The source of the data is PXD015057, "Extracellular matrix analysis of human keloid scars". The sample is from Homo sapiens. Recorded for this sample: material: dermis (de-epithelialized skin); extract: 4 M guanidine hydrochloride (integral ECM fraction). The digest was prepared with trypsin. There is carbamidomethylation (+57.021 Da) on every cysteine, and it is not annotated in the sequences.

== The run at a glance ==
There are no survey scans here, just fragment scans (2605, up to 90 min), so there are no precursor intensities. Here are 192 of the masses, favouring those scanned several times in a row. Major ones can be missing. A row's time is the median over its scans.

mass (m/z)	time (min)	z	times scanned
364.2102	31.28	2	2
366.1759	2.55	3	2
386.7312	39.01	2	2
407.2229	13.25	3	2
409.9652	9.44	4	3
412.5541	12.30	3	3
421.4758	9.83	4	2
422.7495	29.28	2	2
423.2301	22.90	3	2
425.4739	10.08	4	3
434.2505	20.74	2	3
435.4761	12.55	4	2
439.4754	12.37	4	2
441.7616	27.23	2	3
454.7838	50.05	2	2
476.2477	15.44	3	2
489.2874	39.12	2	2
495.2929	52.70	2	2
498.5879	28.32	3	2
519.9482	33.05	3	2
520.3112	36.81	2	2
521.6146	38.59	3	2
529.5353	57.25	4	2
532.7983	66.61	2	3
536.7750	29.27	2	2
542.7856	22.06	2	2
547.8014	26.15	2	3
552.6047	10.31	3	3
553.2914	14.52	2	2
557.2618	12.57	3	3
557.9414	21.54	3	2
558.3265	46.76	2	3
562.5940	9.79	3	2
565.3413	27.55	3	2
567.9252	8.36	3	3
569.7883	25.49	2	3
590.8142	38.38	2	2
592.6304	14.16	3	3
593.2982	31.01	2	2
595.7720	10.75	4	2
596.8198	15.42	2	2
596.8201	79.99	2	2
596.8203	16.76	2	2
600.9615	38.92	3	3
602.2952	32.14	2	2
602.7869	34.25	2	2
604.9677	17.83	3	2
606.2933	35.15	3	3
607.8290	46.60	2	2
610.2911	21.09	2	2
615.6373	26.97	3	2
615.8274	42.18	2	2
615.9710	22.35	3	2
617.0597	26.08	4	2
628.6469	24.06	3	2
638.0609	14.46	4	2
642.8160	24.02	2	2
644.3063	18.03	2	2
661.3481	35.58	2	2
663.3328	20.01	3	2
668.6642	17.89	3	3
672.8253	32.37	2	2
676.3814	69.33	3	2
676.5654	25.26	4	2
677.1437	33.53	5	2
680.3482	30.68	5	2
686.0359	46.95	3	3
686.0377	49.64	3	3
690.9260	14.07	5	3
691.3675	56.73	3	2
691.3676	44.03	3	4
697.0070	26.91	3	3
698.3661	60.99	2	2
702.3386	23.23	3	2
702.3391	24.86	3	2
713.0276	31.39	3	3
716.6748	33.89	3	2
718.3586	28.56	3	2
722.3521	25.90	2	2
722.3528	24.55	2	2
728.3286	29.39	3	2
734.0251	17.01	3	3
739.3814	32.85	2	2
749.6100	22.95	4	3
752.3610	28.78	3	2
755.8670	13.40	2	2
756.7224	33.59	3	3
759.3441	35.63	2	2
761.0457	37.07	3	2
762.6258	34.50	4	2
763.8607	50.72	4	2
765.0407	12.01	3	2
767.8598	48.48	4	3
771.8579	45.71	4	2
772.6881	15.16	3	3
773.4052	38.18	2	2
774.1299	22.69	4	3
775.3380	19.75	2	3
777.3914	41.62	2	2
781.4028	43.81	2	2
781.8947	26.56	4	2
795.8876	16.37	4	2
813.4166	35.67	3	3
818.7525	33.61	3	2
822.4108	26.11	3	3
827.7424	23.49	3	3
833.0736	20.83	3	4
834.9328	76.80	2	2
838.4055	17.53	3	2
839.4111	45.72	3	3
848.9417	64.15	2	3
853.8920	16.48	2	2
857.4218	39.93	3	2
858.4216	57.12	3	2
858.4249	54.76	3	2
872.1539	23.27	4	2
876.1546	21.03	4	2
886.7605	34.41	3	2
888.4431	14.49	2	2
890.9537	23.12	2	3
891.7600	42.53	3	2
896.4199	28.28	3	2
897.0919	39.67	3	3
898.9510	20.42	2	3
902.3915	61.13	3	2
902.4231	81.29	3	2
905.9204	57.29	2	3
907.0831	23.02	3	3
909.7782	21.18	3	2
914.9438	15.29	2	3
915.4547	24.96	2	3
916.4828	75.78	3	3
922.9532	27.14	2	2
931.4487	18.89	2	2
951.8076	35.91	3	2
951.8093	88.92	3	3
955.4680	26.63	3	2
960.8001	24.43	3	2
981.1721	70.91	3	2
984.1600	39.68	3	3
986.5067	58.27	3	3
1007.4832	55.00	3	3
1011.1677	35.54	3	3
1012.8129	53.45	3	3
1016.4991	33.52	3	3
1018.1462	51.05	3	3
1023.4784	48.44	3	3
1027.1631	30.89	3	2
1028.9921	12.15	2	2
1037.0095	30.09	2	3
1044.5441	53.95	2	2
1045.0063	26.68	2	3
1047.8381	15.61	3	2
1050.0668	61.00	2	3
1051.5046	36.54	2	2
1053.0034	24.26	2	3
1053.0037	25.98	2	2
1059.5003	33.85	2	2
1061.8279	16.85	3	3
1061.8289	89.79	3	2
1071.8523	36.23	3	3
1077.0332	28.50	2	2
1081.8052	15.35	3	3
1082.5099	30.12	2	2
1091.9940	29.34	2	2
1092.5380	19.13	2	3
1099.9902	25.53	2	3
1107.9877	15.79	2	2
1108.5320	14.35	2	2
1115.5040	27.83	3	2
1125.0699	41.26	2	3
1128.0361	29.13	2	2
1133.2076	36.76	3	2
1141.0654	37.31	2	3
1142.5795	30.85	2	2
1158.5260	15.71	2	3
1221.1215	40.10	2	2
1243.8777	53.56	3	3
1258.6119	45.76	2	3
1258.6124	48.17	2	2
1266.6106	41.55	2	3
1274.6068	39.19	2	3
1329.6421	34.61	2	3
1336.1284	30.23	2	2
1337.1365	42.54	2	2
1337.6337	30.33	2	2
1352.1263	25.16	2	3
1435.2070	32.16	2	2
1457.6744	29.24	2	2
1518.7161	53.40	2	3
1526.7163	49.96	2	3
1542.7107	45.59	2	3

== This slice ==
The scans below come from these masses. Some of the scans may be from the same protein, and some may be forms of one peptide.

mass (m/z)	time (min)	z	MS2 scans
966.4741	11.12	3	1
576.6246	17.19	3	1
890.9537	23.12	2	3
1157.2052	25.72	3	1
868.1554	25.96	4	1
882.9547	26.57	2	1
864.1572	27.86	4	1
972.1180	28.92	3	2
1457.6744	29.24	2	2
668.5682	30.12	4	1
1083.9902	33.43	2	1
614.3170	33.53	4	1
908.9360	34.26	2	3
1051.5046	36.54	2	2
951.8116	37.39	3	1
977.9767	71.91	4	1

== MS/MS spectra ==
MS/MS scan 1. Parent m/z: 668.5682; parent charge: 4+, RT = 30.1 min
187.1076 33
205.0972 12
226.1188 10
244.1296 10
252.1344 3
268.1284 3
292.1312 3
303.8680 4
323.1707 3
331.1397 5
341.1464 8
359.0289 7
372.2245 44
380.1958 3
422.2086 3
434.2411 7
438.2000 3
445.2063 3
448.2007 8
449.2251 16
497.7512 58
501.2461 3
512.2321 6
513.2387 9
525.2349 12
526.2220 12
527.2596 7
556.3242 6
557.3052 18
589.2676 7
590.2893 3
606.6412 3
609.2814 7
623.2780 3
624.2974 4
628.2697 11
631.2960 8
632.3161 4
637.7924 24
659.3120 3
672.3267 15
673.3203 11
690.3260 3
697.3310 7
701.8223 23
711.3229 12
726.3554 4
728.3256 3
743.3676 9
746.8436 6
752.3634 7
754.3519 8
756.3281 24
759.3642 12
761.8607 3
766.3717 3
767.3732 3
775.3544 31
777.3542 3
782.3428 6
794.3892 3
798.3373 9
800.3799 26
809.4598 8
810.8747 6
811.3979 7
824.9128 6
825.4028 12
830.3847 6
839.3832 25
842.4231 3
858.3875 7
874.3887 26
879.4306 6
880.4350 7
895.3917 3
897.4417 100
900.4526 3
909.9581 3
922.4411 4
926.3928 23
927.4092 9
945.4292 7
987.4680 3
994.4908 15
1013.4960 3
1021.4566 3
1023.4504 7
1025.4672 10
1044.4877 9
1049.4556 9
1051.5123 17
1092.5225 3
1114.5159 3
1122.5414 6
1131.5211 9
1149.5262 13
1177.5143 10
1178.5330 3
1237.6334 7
Peak labels: 897.4417: y10 | 497.7512: y11 2+ | 372.2245: y4 | 775.3544: b17 2+ | 839.3832: b19 2+ | 756.3281: b8 | 637.7924: b14 2+ | 926.3928: b10 | 701.8223: b16 2+ | 557.3052: y6 | 1051.5123: y12 | 449.2251: y10 2+ | 994.4908: y11 | 672.3267: y7 | 1149.5262: a13 | 205.0972: int(GF) | 526.2220: int(PGADGQ) | 628.2697: int(P[Oxidation]GDRGE) | 1177.5143: b13 | 226.1188: int(QP) | 1049.4556: b24-NH3 2+ | 743.3676: y8 | 341.1464: int(PGAD) | 589.2676: b13 2+ | 1023.4504: b11 | 609.2814: b7-H2O | 527.2596: int(PGPAGF) | 1122.5414: y13 | 830.3847: b19-H2O 2+ | 824.9128: y19 2+ | 879.4306: y10-H2O | 512.2321: b11 2+ | 810.8747: b18 2+ | 323.1707: int(PGPA) | 767.3732: y18-H2O 2+ | 501.2461: int(PAGFAG) | 252.1344: int(GPP) | 438.2000: int(PPGAD) | 268.1284: int(P[Oxidation]GP) | 380.1958: int(PGPAG)
Candidates, best first:
#1 GAP[Oxidation]GDRGEP[Oxidation]GPPGPAGFAGPPGADGQPGAK: 0.75

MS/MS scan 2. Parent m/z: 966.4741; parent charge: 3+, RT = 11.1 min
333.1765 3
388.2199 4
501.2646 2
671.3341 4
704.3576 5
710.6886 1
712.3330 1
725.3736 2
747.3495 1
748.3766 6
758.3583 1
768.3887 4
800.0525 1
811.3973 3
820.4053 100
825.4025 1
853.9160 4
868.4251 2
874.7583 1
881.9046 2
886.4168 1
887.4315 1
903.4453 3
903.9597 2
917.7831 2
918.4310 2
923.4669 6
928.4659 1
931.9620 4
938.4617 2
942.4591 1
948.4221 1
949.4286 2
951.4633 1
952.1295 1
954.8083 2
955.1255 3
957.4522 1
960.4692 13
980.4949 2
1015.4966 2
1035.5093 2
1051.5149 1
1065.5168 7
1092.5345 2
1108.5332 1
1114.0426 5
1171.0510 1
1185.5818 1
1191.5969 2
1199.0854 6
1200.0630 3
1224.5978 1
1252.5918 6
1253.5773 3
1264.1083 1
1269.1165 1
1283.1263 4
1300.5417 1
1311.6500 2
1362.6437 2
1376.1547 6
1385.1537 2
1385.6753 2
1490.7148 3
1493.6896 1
Peak labels: 960.4692: precursor-H2O 3+ | 1065.5168: b23 2+ | 1376.1547: b30 2+ | 1199.0854: b26 2+ | 923.4669: y30 3+ | 1114.0426: b24 2+ | 704.3576: b15 2+ | 768.3887: y8 | 853.9160: b18 2+ | 931.9620: b20 2+ | 1283.1263: b28 2+ | 671.3341: y7 | 903.4453: b19 2+ | 333.1765: y3 | 1490.7148: y16 | 1035.5093: y11 | 1092.5345: y12 | 501.2646: y5 | 938.4617: y10 | 1191.5969: y13 | 1015.4966: y22 2+ | 1311.6500: b29 2+ | 980.4949: b21 2+ | 868.4251: b9 | 1108.5332: y24 2+ | 825.4025: y9 | 951.4633: b10-H2O
Candidates, best first:
#1 EGGKGPRGETGPAGRP[Oxidation]GEVGPP[Oxidation]GPP[Oxidation]GPAGEK: 0.35

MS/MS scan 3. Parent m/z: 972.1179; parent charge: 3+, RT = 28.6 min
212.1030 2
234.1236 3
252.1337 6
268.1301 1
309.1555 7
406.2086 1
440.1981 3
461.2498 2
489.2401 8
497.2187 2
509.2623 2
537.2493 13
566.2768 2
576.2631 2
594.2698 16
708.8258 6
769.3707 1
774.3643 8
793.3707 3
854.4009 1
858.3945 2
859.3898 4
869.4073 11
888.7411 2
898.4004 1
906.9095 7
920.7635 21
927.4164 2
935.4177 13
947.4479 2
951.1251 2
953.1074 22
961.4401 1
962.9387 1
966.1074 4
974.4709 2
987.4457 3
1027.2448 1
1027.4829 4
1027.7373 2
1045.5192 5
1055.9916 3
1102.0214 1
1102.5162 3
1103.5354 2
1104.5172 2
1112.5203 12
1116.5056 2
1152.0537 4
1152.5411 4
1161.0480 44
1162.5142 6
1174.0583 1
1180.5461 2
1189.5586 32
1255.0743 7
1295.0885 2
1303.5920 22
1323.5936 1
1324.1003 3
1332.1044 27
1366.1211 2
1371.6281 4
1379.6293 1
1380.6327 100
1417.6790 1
Peak labels: 1380.6327: y30 2+ | 1161.0480: y25 2+ | 1189.5586: y26 2+ | 1332.1044: y29 2+ | 953.1074: y31 3+ | 1303.5920: y28 2+ | 920.7635: y30 3+ | 594.2698: b7 | 935.4177: y20 2+ | 537.2493: b6 | 1112.5203: y24 2+ | 489.2401: y5 | 309.1555: b4 | 906.9095: y19 2+ | 1255.0743: y27 2+ | 252.1337: b3 | 708.8258: y15 2+ | 1045.5192: b12 | 859.3898: y9 | 966.1074: precursor-H2O 3+ | 1027.4829: y22 2+ | 1152.5411: y25-NH3 2+ | 1371.6281: y30-H2O 2+ | 440.1981: int(PGPMG) | 234.1236: b3-H2O | 987.4457: y11 | 1055.9916: y23 2+ | 1324.1003: y29-NH3 2+ iso1 | 974.4709: b11 | 1104.5172: b25-H2O 2+ | 566.2768: a7 | 576.2631: b7-H2O | 858.3945: y18 2+ | 1295.0885: y28-NH3 2+ | 1180.5461: y26-H2O 2+ | 1116.5056: y12 | 268.1301: int(GPP[Oxidation]) | 406.2086: b5 | 898.4004: y19-NH3 2+ | 1323.5936: y29-NH3 2+
Candidates, best first:
#1 GPPGPMGPP[Oxidation]GLAGPP[Oxidation]GESGREGAP[Oxidation]GAEGSP[Oxidation]GR: 0.70

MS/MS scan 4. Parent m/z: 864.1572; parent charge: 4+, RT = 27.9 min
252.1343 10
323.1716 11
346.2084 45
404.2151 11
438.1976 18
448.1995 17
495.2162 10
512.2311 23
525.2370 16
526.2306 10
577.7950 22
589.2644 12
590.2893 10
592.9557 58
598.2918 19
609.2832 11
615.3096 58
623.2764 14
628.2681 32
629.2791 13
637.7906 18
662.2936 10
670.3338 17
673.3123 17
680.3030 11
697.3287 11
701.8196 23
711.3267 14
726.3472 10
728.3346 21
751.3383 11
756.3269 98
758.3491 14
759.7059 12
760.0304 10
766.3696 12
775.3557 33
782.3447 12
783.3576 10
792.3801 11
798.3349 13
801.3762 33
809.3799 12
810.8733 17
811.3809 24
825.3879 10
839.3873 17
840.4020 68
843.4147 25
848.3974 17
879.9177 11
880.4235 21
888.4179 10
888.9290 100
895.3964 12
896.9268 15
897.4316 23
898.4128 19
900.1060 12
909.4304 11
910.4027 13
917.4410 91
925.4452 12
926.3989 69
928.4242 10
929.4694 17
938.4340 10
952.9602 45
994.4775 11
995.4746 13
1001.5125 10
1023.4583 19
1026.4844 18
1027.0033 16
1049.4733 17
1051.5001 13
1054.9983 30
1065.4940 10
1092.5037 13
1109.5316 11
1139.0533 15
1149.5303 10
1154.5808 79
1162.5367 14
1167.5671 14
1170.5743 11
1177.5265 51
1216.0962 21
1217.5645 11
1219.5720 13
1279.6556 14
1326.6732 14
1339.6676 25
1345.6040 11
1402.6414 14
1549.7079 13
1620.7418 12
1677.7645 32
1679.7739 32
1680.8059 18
Peak labels: 888.9290: y20 2+ | 756.3269: b8 | 917.4410: y21 2+ | 1154.5808: y13 | 926.3989: b10 | 840.4020: y19 2+ | 592.9557: y20 3+ | 615.3096: y7 | 1177.5265: b13 | 952.9602: y22 2+ | 346.2084: y4 | 775.3557: b17 2+ | 801.3762: y9 | 1677.7645: b19 | 628.2681: int(P[Oxidation]GDRGE) | 1054.9983: y24 2+ | 1339.6676: y15 | 843.4147: y29 3+ | 811.3809: b18 2+ iso1 | 512.2311: b11 2+ | 701.8196: b16 2+ | 577.7950: y13 2+ | 880.4235: y20-NH3 2+ | 728.3346: a8 | 1216.0962: y28 2+ | 598.2918: y7-NH3 | 1023.4583: b11 | 438.1976: int(PPGAD) | 1026.4844: y23 2+ | 637.7906: b14 2+ | 1049.4733: b24-NH3 2+ | 673.3123: b15 2+ | 810.8733: b18 2+ | 929.4694: y10 | 839.3873: b19 2+ | 670.3338: y15 2+ | 1139.0533: y26 2+ | 1402.6414: b16 | 1167.5671: y27 2+ | 1549.7079: b17 | 629.2791: b14-NH3 2+ | 759.7059: y26 3+ | 1620.7418: b18 | 900.1060: y31 3+ | 589.2644: b13 2+ | 609.2832: b7-H2O | 1345.6040: b15 | 323.1716: int(PGPA) | 879.9177: y20-H2O 2+ | 783.3576: y9-H2O | 252.1343: int(GPP) | 726.3472: y8-H2O | 1149.5303: a13
Candidates, best first:
#1 GAP[Oxidation]GDRGEP[Oxidation]GPPGPAGFAGPPGADGQPGAKGEPGDAGAK: 0.35

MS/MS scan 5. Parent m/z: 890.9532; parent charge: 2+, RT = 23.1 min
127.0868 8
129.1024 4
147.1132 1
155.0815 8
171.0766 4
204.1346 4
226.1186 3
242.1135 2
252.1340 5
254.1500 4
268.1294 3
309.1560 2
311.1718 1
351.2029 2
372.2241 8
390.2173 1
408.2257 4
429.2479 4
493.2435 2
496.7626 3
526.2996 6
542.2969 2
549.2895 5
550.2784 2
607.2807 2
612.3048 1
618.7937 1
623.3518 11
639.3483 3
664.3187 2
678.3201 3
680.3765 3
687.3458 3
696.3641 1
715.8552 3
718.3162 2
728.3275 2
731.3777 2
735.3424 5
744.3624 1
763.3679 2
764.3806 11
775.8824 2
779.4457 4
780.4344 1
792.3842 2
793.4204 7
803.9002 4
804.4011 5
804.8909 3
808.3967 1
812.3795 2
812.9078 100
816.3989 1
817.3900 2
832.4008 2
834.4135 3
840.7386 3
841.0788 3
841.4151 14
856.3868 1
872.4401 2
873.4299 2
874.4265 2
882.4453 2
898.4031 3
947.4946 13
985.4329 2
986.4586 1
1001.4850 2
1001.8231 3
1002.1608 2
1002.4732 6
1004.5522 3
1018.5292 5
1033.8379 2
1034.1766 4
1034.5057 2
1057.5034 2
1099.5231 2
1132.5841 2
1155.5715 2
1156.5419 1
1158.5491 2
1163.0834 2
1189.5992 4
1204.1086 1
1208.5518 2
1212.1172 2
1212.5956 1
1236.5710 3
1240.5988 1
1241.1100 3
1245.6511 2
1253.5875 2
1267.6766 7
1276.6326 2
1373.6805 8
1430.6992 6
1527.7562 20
Peak labels: 812.9078: y19 2+ | 1527.7562: y18 | 841.4151: y20 2+ | 947.4946: y11 | 623.3518: y7 | 764.3806: y18 2+ | 155.0815: int(GP) | 372.2241: y4 | 127.0868: int(GP-CO) | 1373.6805: y16 | 793.4204: y9 | 526.2996: y6 | 1430.6992: y17 | 1018.5292: y12 | 804.4011: y19-NH3 2+ | 252.1340: int(GPP) | 254.1500: b3 | 171.0766: int(P[Oxidation]G) | 429.2479: y5 | 204.1346: y2 | 1189.5992: y14 | 408.2257: b5 | 129.1024: a2 | 803.9002: y19-H2O 2+ | 680.3765: y8 | 226.1186: int(AGP) | 687.3458: y16 2+ | 268.1294: int(GPP[Oxidation]) | 834.4135: b10 | 715.8552: y17 2+ | 309.1560: int(GPPG) | 242.1135: int(GPS) | 1132.5841: y13 | 817.3900: b10-NH3 | 351.2029: b4 | 1276.6326: y15 | 882.4453: precursor-NH3 2+ | 873.4299: b11-H2O | 1158.5491: b14 | 493.2435: int(PPGPSG) | 763.3679: b9 | 390.2173: b5-H2O | 816.3989: b10-H2O | 147.1132: y1
Candidates, best first:
#1 VGPPGPSGNAGPP[Oxidation]GPPGPAGK: 0.70

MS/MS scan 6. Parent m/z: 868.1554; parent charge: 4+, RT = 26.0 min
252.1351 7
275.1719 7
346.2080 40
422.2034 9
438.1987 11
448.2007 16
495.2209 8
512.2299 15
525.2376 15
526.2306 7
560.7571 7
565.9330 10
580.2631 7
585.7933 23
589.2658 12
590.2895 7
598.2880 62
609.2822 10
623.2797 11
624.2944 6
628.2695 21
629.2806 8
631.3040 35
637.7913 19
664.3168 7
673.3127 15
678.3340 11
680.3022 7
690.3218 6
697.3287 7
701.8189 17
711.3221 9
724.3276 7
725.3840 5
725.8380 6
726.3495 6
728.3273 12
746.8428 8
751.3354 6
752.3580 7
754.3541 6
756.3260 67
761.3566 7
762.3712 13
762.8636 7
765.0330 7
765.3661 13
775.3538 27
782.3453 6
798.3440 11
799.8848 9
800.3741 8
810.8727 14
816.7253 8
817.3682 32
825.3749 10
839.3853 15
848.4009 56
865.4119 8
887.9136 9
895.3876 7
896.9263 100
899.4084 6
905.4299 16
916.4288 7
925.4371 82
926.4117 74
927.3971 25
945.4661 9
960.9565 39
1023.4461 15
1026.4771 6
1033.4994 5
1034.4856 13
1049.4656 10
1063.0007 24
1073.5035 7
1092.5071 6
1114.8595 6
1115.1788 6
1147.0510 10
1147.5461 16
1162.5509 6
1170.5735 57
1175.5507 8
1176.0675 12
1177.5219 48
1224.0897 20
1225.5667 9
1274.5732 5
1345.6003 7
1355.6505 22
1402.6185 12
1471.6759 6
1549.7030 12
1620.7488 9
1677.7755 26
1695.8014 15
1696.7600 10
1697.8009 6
Peak labels: 896.9263: y20 2+ | 925.4371: y21 2+ | 926.4117: b10 | 756.3260: b8 | 598.2880: y20 3+ | 1170.5735: y13 | 848.4009: y19 2+ | 1177.5219: b13 | 346.2080: y4 | 960.9565: y22 2+ | 631.3040: y7 | 817.3682: y9 | 775.3538: b17 2+ | 1677.7755: b19 | 1063.0007: y24 2+ | 585.7933: y13 2+ | 1355.6505: y15 | 628.2695: int(P[Oxidation]GDRGE) | 1224.0897: y28 2+ | 637.7913: b14 2+ | 701.8189: b16 2+ | 1147.5461: y26 2+ iso1 | 905.4299: y31 3+ | 673.3127: b15 2+ | 1695.8014: y19 | 839.3853: b19 2+ | 1023.4461: b11 | 512.2299: b11 2+ | 810.8727: b18 2+ | 762.3712: y17-H2O 2+ | 765.3661: y26 3+ iso1 | 1034.4856: y23 2+ | 589.2658: b13 2+ | 728.3273: a8 | 1402.6185: b16 | 1549.7030: b17 | 438.1987: int(PPGAD) | 678.3340: y15 2+ | 1147.0510: y26 2+ | 1049.4656: b24-NH3 2+ | 565.9330: y19 3+ | 609.2822: b7-H2O | 887.9136: b20 2+ | 422.2034: int(P[Oxidation]GPPG) | 1620.7488: b18 | 799.8848: y18 2+ | 945.4661: y10 | 495.2209: int(PPGADG) | 1175.5507: y27 2+ | 629.2806: b14-NH3 2+ | 1073.5035: y12 | 252.1351: int(GPP) | 580.2631: b13-H2O 2+ | 560.7571: b12 2+ | 664.3168: b15-H2O 2+ | 916.4288: y21-H2O 2+ | 762.8636: y17-NH3 2+ | 275.1719: y3 | 765.0330: y26 3+ | 1345.6003: b15 | 1697.8009: y38-H2O 2+ | 1274.5732: b14
Candidates, best first:
#1 GAP[Oxidation]GDRGEP[Oxidation]GPPGPAGFAGPPGADGQPGAKGEP[Oxidation]GDAGAK: 0.65

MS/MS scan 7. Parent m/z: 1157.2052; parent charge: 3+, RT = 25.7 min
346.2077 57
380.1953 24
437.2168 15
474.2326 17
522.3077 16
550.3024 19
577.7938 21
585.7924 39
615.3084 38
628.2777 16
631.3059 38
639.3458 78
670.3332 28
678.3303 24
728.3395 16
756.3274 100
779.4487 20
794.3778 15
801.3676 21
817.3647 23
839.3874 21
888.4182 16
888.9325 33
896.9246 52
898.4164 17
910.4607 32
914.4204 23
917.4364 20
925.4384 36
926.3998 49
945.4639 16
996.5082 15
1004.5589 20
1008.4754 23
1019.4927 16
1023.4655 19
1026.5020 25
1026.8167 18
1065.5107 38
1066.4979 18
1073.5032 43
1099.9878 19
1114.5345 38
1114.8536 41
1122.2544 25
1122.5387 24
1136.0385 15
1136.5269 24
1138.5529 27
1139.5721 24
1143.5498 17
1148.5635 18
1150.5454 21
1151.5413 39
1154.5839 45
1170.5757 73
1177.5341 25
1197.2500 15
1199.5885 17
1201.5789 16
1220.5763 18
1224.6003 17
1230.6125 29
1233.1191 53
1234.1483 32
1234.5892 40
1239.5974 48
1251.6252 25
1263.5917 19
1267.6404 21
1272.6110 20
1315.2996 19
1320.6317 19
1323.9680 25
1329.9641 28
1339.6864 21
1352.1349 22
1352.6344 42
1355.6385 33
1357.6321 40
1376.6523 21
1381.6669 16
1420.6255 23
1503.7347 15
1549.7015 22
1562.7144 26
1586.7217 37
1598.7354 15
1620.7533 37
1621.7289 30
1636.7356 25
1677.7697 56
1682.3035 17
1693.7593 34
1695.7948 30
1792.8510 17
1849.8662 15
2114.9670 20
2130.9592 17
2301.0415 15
Peak labels: 756.3274: b8 | 1170.5757: y13 | 346.2077: y4 | 1677.7697: b19 | 896.9246: y20 2+ | 926.3998: b10 | 1073.5032: y12 | 1357.6321: y31 2+ | 585.7924: y13 2+ | 1151.5413: precursor-NH3 3+ | 631.3059: y7 | 1620.7533: b18 | 925.4384: y21 2+ | 1355.6385: y15 | 1695.7948: y19 | 1138.5529: y26-NH3 2+ | 1562.7144: b35 2+ | 1177.5341: b13 | 380.1953: int(PGPAG) | 678.3303: y15 2+ | 817.3647: y9 | 1549.7015: b17 | 839.3874: b19 2+ | 1272.6110: y29 2+ | 2114.9670: b24 | 1023.4655: b11 | 1263.5917: y29-H2O 2+ | 1792.8510: y20 | 945.4639: y10 | 888.4182: y20-NH3 2+ | 1849.8662: y21 | 1598.7354: y18
Candidates, best first:
#1 GAP[Oxidation]GDRGEP[Oxidation]GPPGPAGFAGPPGADGQPGAKGEP[Oxidation]GDAGAK: 0.35

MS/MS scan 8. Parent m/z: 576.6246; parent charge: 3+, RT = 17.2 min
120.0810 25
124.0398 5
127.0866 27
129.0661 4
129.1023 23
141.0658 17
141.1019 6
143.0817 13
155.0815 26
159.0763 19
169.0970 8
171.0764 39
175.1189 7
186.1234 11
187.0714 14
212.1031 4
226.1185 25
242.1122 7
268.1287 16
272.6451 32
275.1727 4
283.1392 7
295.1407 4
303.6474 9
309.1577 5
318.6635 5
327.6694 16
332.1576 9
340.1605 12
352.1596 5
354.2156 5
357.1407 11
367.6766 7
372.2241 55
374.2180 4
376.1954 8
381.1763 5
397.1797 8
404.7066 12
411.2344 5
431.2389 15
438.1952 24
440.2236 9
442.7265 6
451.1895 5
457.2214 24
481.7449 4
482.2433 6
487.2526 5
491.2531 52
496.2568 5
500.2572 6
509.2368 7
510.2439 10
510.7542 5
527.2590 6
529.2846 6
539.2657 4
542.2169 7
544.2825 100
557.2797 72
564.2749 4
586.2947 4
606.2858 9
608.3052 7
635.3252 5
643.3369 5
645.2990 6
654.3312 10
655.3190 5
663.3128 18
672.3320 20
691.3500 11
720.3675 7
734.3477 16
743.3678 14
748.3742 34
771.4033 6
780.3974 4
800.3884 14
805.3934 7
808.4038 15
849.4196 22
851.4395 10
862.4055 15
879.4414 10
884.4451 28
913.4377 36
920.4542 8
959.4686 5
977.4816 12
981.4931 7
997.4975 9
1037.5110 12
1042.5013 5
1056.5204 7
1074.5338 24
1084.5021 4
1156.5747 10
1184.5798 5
Peak labels: 544.2825: y6 | 557.2797: b7 | 171.0764: int(P[Oxidation]G) | 748.3742: y8 | 272.6451: y6 2+ | 127.0866: int(GP-CO) | 155.0815: int(GP) | 226.1185: int(AGP) | 120.0810: imm F | 1074.5338: y12 | 849.4196: y9 | 159.0763: int(SA) | 141.0658: int(SA-H2O) | 327.6694: b8 2+ | 431.2389: y5 | 808.4038: b10 | 143.0817: int(AA) | 1037.5110: b13 | 977.4816: y11 | 404.7066: b10 2+ | 691.3500: y7 | 879.4414: b11 | 654.3312: b8 | 606.2858: y14-NH3 2+ | 440.2236: b11 2+ | 376.1954: b9 2+ | 920.4542: y10 | 175.1189: y1 | 242.1122: int(P[Oxidation]GA) | 1056.5204: y12-H2O | 527.2590: y6-NH3 | 482.2433: b6-H2O | 500.2572: b6 | 529.2846: a7 | 959.4686: y11-H2O | 318.6635: b8-H2O 2+ | 1184.5798: b14 | 309.1577: int(GPPG) | 129.0661: b2 | 539.2657: b7-H2O | 481.7449: b12-H2O 2+ | 374.2180: y4 | 586.2947: y13 2+
Candidates, best first:
#1 GARGSAGPPGATGFP[Oxidation]GAAGR: 0.90

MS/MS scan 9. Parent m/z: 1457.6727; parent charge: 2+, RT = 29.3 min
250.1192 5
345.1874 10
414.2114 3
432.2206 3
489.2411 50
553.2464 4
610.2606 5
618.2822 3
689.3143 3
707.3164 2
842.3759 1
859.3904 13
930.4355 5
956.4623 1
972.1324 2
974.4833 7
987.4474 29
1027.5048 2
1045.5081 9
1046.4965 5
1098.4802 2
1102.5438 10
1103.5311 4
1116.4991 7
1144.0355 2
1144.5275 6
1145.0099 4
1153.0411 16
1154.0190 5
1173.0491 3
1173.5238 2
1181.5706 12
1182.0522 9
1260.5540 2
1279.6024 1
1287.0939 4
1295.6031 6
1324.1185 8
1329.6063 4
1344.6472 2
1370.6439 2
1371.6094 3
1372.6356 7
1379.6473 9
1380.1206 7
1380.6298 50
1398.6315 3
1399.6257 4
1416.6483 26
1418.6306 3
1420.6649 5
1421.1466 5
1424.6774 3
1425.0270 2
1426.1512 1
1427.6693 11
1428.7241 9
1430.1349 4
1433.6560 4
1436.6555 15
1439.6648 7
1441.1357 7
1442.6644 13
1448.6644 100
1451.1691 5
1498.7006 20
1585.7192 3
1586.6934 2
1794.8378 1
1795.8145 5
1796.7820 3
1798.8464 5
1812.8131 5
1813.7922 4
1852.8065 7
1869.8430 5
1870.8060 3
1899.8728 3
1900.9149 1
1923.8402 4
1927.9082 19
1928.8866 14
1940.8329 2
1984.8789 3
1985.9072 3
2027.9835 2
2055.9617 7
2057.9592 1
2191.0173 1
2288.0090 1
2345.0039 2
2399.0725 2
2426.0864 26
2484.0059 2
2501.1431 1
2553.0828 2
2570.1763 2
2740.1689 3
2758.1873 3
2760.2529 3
Peak labels: 1448.6644: precursor-H2O 2+ | 1380.6298: y30 2+ | 489.2411: y5 | 987.4474: y11 | 2426.0864: b27 | 1416.6483: y15 | 1498.7006: b17 | 1927.9082: b21 | 1153.0411: y25 2+ | 859.3904: y9 | 1181.5706: y26 2+ | 345.1874: y3 | 1102.5438: b13 | 1045.5081: b12 | 1324.1185: y29 2+ | 2055.9617: b23 | 1116.4991: y12 | 1852.8065: y20-NH3 | 974.4833: b11 | 1295.6031: y28 2+ | 1144.5275: y25-NH3 2+ | 1812.8131: y19 | 250.1192: b3-H2O | 1795.8145: y19-NH3 | 930.4355: y10 | 610.2606: b7 | 1420.6649: y31-NH3 2+ | 1869.8430: y20 | 1798.8464: b20 | 553.2464: b6 | 1287.0939: y28-NH3 2+ | 1399.6257: y15-NH3 | 1923.8402: y21-NH3 | 1329.6063: y14 | 689.3143: y7 | 1984.8789: b22 | 414.2114: y4-H2O | 432.2206: y4 | 1371.6094: y30-H2O 2+ | 1173.0491: y26-NH3 2+ | 1585.7192: b18 | 1398.6315: y15-H2O | 618.2822: y6 | 2760.2529: y30 | 1370.6439: b31 2+ | 1144.0355: y25-H2O 2+ | 1940.8329: y21 | 1098.4802: y12-H2O | 707.3164: b8 | 2570.1763: b29 | 2553.0828: b29-NH3 | 1027.5048: b12-H2O | 2191.0173: y24-NH3 | 2288.0090: y25-NH3 | 842.3759: y9-NH3 | 956.4623: b11-H2O
Candidates, best first:
#1 GPP[Oxidation]GPMGPPGLAGPP[Oxidation]GESGREGAP[Oxidation]GAEGSP[Oxidation]GR: 0.70

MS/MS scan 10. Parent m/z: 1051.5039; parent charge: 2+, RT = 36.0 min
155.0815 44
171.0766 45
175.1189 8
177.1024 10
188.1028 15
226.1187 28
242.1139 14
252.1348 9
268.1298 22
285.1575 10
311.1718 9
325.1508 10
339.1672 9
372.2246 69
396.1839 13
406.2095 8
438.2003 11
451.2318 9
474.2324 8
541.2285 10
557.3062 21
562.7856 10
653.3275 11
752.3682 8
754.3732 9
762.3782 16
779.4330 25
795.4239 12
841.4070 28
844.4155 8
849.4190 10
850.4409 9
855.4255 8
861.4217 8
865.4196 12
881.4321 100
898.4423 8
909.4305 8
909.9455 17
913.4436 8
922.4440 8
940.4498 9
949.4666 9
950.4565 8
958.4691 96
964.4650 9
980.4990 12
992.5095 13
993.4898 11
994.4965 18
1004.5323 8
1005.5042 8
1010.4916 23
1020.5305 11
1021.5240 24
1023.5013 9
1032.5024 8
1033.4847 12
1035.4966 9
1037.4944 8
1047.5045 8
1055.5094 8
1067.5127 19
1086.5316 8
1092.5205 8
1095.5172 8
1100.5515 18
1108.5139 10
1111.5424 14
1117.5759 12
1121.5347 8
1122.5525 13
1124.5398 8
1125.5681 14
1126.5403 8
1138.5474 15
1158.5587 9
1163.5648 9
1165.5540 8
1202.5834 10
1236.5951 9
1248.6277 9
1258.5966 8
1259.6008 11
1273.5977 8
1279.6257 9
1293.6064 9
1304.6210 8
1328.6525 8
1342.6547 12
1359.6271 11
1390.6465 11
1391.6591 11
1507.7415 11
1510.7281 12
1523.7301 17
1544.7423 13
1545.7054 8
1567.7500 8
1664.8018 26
Peak labels: 881.4321: y20 2+ | 958.4691: y22 2+ | 372.2246: y4 | 226.1187: int(GPA) | 1664.8018: y19 | 1010.4916: y11 | 268.1298: int(GPP[Oxidation]) | 557.3062: y6 | 1067.5127: y12 | 909.9455: y21 2+ | 1138.5474: y13 | 242.1139: int(P[Oxidation]GA) | 1342.6547: y15 | 1510.7281: y17 | 1359.6271: b16 | 438.2003: b5 | 325.1508: int(GPP[Oxidation]G) | 1035.4966: b12 | 339.1672: int(AGPP[Oxidation]) | 949.4666: y22-H2O 2+ | 252.1348: int(PGP) | 964.4650: b11 | 1567.7500: y18 | 1121.5347: y13-NH3 | 1092.5205: b13 | 913.4436: y10 | 1545.7054: b18 | 406.2095: int(PGPPG)
Candidates, best first:
#1 GEPGPPGPAGFAGPP[Oxidation]GADGQPGAK: 0.70

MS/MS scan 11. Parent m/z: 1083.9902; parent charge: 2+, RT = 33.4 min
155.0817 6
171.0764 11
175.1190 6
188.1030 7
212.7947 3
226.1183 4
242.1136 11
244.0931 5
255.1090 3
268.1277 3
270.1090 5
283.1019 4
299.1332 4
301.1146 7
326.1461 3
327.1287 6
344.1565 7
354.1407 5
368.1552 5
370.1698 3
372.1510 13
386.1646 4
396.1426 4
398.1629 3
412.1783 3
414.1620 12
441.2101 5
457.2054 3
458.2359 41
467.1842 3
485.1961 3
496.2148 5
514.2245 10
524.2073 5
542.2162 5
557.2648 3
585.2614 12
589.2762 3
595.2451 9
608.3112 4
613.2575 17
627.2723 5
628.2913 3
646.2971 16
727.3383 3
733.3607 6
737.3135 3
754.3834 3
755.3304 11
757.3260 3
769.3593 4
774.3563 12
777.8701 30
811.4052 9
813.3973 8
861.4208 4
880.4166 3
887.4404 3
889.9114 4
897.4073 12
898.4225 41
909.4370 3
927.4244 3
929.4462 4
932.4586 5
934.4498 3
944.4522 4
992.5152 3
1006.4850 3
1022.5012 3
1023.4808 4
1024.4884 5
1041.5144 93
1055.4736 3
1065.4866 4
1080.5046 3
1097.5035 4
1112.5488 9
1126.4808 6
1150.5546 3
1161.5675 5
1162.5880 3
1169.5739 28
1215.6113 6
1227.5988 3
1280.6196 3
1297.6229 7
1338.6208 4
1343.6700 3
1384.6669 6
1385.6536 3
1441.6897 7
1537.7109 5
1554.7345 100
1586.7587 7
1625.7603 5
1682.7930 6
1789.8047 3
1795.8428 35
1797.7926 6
Peak labels: 1554.7345: y16 | 1041.5144: y10 | 898.4225: y19 2+ | 458.2359: y4 | 1795.8428: y19 | 777.8701: y16 2+ | 1169.5739: y12 | 613.2575: b8 | 646.2971: y6 | 372.1510: b5 | 774.3563: y7 | 585.2614: a8 | 171.0764: int(P[Oxidation]G) | 242.1136: int(GAP[Oxidation]) | 514.2245: a7 | 1112.5488: y11 | 595.2451: b8-H2O | 301.1146: b4 | 1297.6229: y13 | 344.1565: y3-NH3 | 1441.6897: y15 | 1126.4808: b14 | 1682.7930: y18 | 175.1190: y1 | 1384.6669: y14 | 155.0817: int(PG) | 441.2101: y4-NH3 | 244.0931: b3 | 1024.4884: y10-NH3 | 1625.7603: y17 | 524.2073: b7-H2O | 1537.7109: y16-NH3 | 354.1407: b5-H2O | 542.2162: b7 | 299.1332: int(GAP[Oxidation]G) | 386.1646: int(P[Oxidation]GSQ) | 283.1019: b4-H2O | 889.9114: y19-NH3 2+ | 769.3593: y16-NH3 2+ | 226.1183: int(GAP) | 589.2762: y5 | 887.4404: y8 | 467.1842: b6-H2O | 485.1961: b6 | 628.2913: y6-H2O | 757.3260: y7-NH3 | 457.2054: a6
Candidates, best first:
#1 GDAGAP[Oxidation]GAP[Oxidation]GSQGAPGLQGMPGER: 0.90

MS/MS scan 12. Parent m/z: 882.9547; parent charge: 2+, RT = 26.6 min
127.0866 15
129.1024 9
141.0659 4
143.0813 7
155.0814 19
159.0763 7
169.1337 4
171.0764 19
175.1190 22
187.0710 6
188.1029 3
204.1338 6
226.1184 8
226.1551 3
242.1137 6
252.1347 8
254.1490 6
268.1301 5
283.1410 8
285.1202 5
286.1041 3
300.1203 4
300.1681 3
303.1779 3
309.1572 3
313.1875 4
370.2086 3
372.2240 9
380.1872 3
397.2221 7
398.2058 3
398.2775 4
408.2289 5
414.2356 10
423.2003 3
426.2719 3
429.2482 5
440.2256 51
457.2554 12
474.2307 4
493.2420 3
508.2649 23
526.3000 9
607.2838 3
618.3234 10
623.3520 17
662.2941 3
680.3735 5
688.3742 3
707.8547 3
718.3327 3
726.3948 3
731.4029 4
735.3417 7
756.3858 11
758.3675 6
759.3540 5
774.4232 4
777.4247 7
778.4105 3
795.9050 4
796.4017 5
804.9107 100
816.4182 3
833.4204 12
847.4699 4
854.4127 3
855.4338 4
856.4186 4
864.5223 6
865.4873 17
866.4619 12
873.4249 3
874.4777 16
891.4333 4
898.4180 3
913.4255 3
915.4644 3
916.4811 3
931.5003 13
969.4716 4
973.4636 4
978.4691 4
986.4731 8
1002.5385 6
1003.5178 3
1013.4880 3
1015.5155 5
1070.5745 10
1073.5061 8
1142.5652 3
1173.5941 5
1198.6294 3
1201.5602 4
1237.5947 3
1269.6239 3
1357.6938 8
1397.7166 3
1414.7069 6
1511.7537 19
Peak labels: 804.9107: y19 2+ | 1511.7537: y18 | 623.3520: y7 | 874.4777: y10 | 931.5003: y11 | 833.4204: y20 2+ | 756.3858: y18 2+ | 372.2240: y4 | 129.1024: a2 | 526.3000: y6 | 252.1347: int(GPP) | 283.1410: int(GPAG) | 226.1184: int(AGP) | 1357.6938: y16 | 777.4247: y9 | 1002.5385: y12 | 204.1338: y2 | 1414.7069: y17 | 254.1490: b3 | 242.1137: int(GPS) | 429.2482: y5 | 408.2289: b5 | 680.3735: y8 | 796.4017: y19-NH3 2+ | 1173.5941: y14 | 891.4333: b11 | 795.9050: y19-H2O 2+ | 707.8547: y17 2+ | 309.1572: int(GPPG) | 873.4249: b11-H2O | 226.1551: a3 | 493.2420: int(PPGPSG) | 1142.5652: b14
Candidates, best first:
#1 VGPPGPSGNAGPPGPPGPAGK: 0.99

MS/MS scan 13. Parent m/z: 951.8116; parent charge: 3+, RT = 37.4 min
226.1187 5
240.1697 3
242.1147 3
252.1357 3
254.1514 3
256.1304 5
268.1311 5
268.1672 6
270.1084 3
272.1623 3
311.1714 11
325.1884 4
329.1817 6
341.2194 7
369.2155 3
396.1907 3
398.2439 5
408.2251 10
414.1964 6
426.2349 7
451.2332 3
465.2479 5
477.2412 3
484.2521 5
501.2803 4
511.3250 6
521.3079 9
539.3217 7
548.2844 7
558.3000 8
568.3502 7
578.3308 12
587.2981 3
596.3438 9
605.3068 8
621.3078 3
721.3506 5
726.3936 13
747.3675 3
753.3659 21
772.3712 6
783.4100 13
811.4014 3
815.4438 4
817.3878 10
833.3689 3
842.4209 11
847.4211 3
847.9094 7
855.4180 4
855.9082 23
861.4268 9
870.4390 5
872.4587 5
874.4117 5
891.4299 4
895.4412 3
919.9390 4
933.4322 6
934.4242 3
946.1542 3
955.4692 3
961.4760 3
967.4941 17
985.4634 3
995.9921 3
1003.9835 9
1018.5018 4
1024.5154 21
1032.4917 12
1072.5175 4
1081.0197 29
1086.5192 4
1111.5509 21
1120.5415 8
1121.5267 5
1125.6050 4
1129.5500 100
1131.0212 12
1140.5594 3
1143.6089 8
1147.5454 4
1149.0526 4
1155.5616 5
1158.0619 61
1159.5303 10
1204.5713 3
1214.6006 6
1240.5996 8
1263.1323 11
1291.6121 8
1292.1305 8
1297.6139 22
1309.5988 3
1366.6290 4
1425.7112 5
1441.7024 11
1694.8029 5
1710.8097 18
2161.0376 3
Peak labels: 1129.5500: y26 2+ | 1158.0619: y27 2+ | 1081.0197: y25 2+ | 855.9082: y19 2+ | 1297.6139: y15 | 1024.5154: y12 | 1111.5509: y13 | 1710.8097: y19 | 967.4941: y11 | 726.3936: y8 | 783.4100: y9 | 578.3308: b7-H2O | 1032.4917: y24 2+ | 311.1714: b4-H2O | 1263.1323: y29 2+ | 408.2251: b5-H2O | 1003.9835: y23 2+ | 521.3079: b6-H2O | 861.4268: y30 3+ | 596.3438: b7 | 558.3000: y6 | 1240.5996: y14 | 1143.6089: b14 | 1120.5415: y26-H2O 2+ | 539.3217: b6 | 568.3502: a7 | 426.2349: b5 | 511.3250: a6 | 414.1964: int(P[Oxidation]GDK) | 268.1672: int(GPI) | 1214.6006: y28 2+ | 329.1817: b4 | 226.1187: int(GPA) | 1425.7112: y16 | 484.2521: y11 2+ | 398.2439: a5 | 870.4390: y10 | 256.1304: int(TGP) | 891.4299: y20 2+ | 501.2803: y5 | 919.9390: y21 2+ | 1072.5175: y25-NH3 2+ | 1125.6050: b14-H2O | 1149.0526: y27-H2O 2+ | 325.1884: int(GPIG) | 242.1147: int(GAP[Oxidation]) | 369.2155: int(LTGP) | 2161.0376: y25 | 451.2332: int(PGPAGA) | 252.1357: int(GPP) | 272.1623: b3 | 254.1514: b3-H2O | 955.4692: y22 2+
Candidates, best first:
#1 GLTGPIGPPGPAGAP[Oxidation]GDKGESGPSGPAGPTGAR: 0.70

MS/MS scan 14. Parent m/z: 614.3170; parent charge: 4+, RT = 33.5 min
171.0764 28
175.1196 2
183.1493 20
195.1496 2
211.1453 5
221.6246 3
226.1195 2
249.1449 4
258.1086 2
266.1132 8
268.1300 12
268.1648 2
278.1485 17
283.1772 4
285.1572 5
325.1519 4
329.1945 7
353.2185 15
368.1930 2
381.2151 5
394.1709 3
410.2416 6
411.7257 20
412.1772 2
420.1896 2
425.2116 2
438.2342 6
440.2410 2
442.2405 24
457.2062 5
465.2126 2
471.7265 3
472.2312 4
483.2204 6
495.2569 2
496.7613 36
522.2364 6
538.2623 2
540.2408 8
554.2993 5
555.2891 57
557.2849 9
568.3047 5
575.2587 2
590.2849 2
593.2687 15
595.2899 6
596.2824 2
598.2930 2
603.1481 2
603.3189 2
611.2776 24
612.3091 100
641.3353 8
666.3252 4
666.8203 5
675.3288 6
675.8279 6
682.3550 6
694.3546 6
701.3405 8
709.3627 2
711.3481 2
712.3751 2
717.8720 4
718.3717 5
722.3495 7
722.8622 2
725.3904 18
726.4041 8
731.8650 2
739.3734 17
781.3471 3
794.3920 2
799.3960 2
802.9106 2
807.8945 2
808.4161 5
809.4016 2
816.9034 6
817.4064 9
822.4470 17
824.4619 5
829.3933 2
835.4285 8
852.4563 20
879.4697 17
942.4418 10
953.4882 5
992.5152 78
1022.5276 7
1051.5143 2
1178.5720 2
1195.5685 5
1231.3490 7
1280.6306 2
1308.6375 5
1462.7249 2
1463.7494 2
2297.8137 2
Peak labels: 612.3091: y6 | 992.5152: y10 | 555.2891: y5 | 496.7613: y10 2+ | 171.0764: int(P[Oxidation]G) | 442.2405: y4 | 611.2776: b8 | 183.1493: int(PI-CO) | 411.7257: y8 2+ | 725.3904: y7 | 822.4470: y8 | 278.1485: y5 2+ | 879.4697: y9 | 593.2687: b8-H2O | 268.1300: b3 | 817.4064: b19 2+ iso1 | 540.2408: b7 | 329.1945: y3 | 816.9034: b19 2+ | 675.8279: b16 2+ iso1 | 522.2364: b7-H2O | 438.2342: int(P[Oxidation]GPIG) | 483.2204: b6 | 675.3288: b16 2+ | 595.2899: y6-NH3 | 457.2062: int(P[Oxidation]GSAGA) | 285.1572: int(GLN) | 568.3047: int(PGKDGL) | 381.2151: int(LP[Oxidation]GP) | 211.1453: int(PI) | 666.8203: b16-NH3 2+ | 325.1519: b4 | 283.1772: int(PGK) | 666.3252: b16-H2O 2+ | 221.6246: y4 2+ | 394.1709: b5-H2O | 1462.7249: b17 | 731.8650: b17 2+ | 440.2410: y9 2+ | 412.1772: b5 | 226.1195: int(GAP) | 268.1648: int(GPI) | 425.2116: y4-NH3 | 465.2126: b6-H2O | 258.1086: int(P[Oxidation]GS) | 538.2623: y5-NH3 | 1178.5720: b14 | 807.8945: b19-H2O 2+ | 175.1196: y1 | 722.8622: b17-H2O 2+
Candidates, best first:
#1 GPP[Oxidation]GSAGAPGKDGLNGLP[Oxidation]GPIGP[Oxidation]P[Oxidation]GPR: 0.35
#2 GP[Oxidation]PGSAGAPGKDGLNGLP[Oxidation]GPIGP[Oxidation]P[Oxidation]GPR: 0.35
The site of the modification is ambiguous.

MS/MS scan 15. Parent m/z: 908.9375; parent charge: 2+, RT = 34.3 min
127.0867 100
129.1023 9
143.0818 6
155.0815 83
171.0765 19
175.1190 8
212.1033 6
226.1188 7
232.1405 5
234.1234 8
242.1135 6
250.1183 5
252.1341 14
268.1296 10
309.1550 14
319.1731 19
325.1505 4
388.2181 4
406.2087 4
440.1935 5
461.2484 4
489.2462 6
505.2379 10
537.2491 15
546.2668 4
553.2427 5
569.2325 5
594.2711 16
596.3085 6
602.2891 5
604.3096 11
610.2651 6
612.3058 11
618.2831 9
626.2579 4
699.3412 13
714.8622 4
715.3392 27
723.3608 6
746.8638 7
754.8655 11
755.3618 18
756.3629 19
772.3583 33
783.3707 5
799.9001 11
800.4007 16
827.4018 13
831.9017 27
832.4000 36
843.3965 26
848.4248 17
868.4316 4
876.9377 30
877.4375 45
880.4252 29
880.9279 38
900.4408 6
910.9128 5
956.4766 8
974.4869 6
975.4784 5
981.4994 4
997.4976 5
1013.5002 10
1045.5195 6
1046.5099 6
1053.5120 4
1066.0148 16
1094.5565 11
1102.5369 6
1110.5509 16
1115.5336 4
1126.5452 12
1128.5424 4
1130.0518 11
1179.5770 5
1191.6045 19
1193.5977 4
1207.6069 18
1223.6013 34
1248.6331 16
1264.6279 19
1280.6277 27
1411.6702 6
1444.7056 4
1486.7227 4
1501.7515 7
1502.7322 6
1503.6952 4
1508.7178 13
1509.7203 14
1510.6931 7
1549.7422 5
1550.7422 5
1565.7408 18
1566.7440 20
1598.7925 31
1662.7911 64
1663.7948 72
Peak labels: 127.0867: a2 | 155.0815: b2 | 1663.7948: y18 iso1 | 1662.7911: y18 | 880.9279: y19 2+ iso1 | 832.4000: y18 2+ iso1 | 1223.6013: y13 | 772.3583: y8 | 880.4252: y19 2+ | 1280.6277: y14 | 715.3392: y7 | 831.9017: y18 2+ | 843.3965: y9 | 1566.7440: y17 iso1 | 319.1731: y3 | 171.0765: int(P[Oxidation]G) | 1565.7408: y17 | 755.3618: y16 2+ iso1 | 594.2711: b7 | 537.2491: b6 | 252.1341: b3 | 1509.7203: y16 iso1 | 309.1550: b4 | 1508.7178: y16 | 1126.5452: y12 | 612.3058: y13 2+ | 754.8655: y16 2+ | 1013.5002: y11 | 505.2379: y5 | 268.1296: int(GPP[Oxidation]) | 618.2831: y6 | 175.1190: y1 | 234.1234: b3-H2O | 956.4766: y10 | 226.1188: int(AGP) | 143.0818: int(P[Oxidation]G-CO) | 1102.5369: b13 | 1411.6702: y15 | 1045.5195: b12 | 783.3707: y17 2+ | 553.2427: int(PMGPP[Oxidation]G) | 440.1935: int(PGPMG) | 232.1405: y2 | 325.1505: int(GPP[Oxidation]G) | 406.2087: b5
Candidates, best first:
#1 GPPGPMGPP[Oxidation]GLAGPP[Oxidation]GESGR: 0.65

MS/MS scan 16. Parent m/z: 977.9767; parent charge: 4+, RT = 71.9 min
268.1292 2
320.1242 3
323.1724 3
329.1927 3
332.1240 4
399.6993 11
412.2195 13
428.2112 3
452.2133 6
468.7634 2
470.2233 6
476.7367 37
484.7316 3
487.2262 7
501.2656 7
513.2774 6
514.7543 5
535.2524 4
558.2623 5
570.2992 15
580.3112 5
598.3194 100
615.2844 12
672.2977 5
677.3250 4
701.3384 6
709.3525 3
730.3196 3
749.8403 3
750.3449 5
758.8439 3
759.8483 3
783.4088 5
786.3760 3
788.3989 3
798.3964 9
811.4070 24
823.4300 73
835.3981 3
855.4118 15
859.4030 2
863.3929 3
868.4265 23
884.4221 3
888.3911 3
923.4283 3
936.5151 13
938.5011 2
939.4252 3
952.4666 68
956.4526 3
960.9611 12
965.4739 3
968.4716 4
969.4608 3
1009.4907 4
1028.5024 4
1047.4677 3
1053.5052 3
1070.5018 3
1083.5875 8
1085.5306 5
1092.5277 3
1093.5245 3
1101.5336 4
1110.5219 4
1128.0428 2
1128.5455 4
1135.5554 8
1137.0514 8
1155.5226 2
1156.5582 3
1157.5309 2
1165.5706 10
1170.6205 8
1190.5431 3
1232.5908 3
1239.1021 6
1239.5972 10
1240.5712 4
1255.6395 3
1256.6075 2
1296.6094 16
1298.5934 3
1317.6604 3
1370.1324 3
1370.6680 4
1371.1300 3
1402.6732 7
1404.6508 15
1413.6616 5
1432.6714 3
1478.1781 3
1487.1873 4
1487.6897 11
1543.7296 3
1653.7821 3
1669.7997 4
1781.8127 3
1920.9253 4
Peak labels: 598.3194: y5 | 823.4300: y7 | 811.4070: b9 | 868.4265: b10 | 1296.6094: b29 2+ | 1404.6508: b31-H2O 2+ | 936.5151: y8 | 412.2195: y7 2+ | 960.9611: b22 2+ | 615.2844: b7 | 1487.6897: b32 2+ iso1 | 1239.5972: b28 2+ iso1 | 1165.5706: b27 2+ | 1135.5554: b13 | 1083.5875: y9 | 1137.0514: b26 2+ | 1170.6205: y10 | 1402.6732: b16 | 501.2656: y4 | 487.2262: b5 | 452.2133: int(PPQE) | 1239.1021: b28 2+ | 783.4088: a9 | 1413.6616: b31 2+ | 580.3112: y5-H2O | 558.2623: b6 | 1669.7997: b19 | 1101.5336: b25 2+ | 1487.1873: b32 2+ | 535.2524: int(PP[Oxidation]GPP[Oxidation]G) | 1128.5455: b26-NH3 2+ | 1920.9253: b22 | 1009.4907: b23 2+ | 677.3250: int(PQPPQE) | 1478.1781: b32-H2O 2+ | 709.3525: y6-NH3 | 1543.7296: b33 2+ | 323.1724: int(PQP) | 835.3981: b19 2+ | 1156.5582: b27-H2O 2+ | 965.4739: b11 | 1092.5277: b25-H2O 2+ | 320.1242: int(GFD) | 1370.1324: b30 2+ | 1232.5908: b14 | 268.1292: int(GPP[Oxidation]) | 468.7634: y8 2+ | 1128.0428: b26-H2O 2+
Candidates, best first:
#1 GRTGDAGPVGPP[Oxidation]GPP[Oxidation]GPP[Oxidation]GPPGPPSAGFDFSFLPQPPQEK: 0.55
#2 GRTGDAGPVGPP[Oxidation]GPP[Oxidation]GPPGPP[Oxidation]GPPSAGFDFSFLPQPPQEK: 0.10
The site of the modification is ambiguous.

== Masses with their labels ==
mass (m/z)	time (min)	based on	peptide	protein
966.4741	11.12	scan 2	EGGKGPRGETGPAGRP[Oxidation]GEVGPP[Oxidation]GPP[Oxidation]GPAGEK (only a guess)	COL1A1, if the peptide is right
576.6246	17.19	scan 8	GARGSAGPPGATGFP[Oxidation]GAAGR	COL1A1
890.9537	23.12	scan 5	VGPPGPSGNAGPP[Oxidation]GPPGPAGK (uncertain)	COL1A1, if the peptide is right
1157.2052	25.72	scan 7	GAP[Oxidation]GDRGEP[Oxidation]GPPGPAGFAGPPGADGQPGAKGEP[Oxidation]GDAGAK (only a guess)	COL1A1, if the peptide is right
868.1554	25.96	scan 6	GAP[Oxidation]GDRGEP[Oxidation]GPPGPAGFAGPPGADGQPGAKGEP[Oxidation]GDAGAK (uncertain)	COL1A1, if the peptide is right
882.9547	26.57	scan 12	VGPPGPSGNAGPPGPPGPAGK	COL1A1
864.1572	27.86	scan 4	GAP[Oxidation]GDRGEP[Oxidation]GPPGPAGFAGPPGADGQPGAKGEPGDAGAK (only a guess)	COL1A1, if the peptide is right
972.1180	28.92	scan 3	GPPGPMGPP[Oxidation]GLAGPP[Oxidation]GESGREGAP[Oxidation]GAEGSP[Oxidation]GR (uncertain)	COL1A1, if the peptide is right
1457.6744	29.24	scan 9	GPP[Oxidation]GPMGPPGLAGPP[Oxidation]GESGREGAP[Oxidation]GAEGSP[Oxidation]GR (uncertain)	COL1A1, if the peptide is right
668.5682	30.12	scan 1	GAP[Oxidation]GDRGEP[Oxidation]GPPGPAGFAGPPGADGQPGAK (uncertain)	COL1A1, if the peptide is right
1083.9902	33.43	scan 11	GDAGAP[Oxidation]GAP[Oxidation]GSQGAPGLQGMPGER	COL1A1
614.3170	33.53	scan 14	GPP[Oxidation]GSAGAPGKDGLNGLP[Oxidation]GPIGP[Oxidation]P[Oxidation]GPR (only a guess)	COL1A1, if the peptide is right
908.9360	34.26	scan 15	GPPGPMGPP[Oxidation]GLAGPP[Oxidation]GESGR (uncertain)	COL1A1, if the peptide is right
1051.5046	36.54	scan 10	GEPGPPGPAGFAGPP[Oxidation]GADGQPGAK (uncertain)	COL1A1, if the peptide is right
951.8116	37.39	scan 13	GLTGPIGPPGPAGAP[Oxidation]GDKGESGPSGPAGPTGAR (uncertain)	COL1A1, if the peptide is right
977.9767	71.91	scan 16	GRTGDAGPVGPP[Oxidation]GPP[Oxidation]GPP[Oxidation]GPPGPPSAGFDFSFLPQPPQEK (uncertain)	COL1A1, if the peptide is right

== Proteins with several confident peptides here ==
- Scans 8, 11 and 12: 3 peptides of Collagen alpha-1(I) chain (COL1A1, P02452). These scans cover residues 710-733 and 863-903 of its 1464 residues. Scans 1, 2, 3, 4, 5, 6, 7, 9, 10, 13, 14, 15 and 16 may belong here too.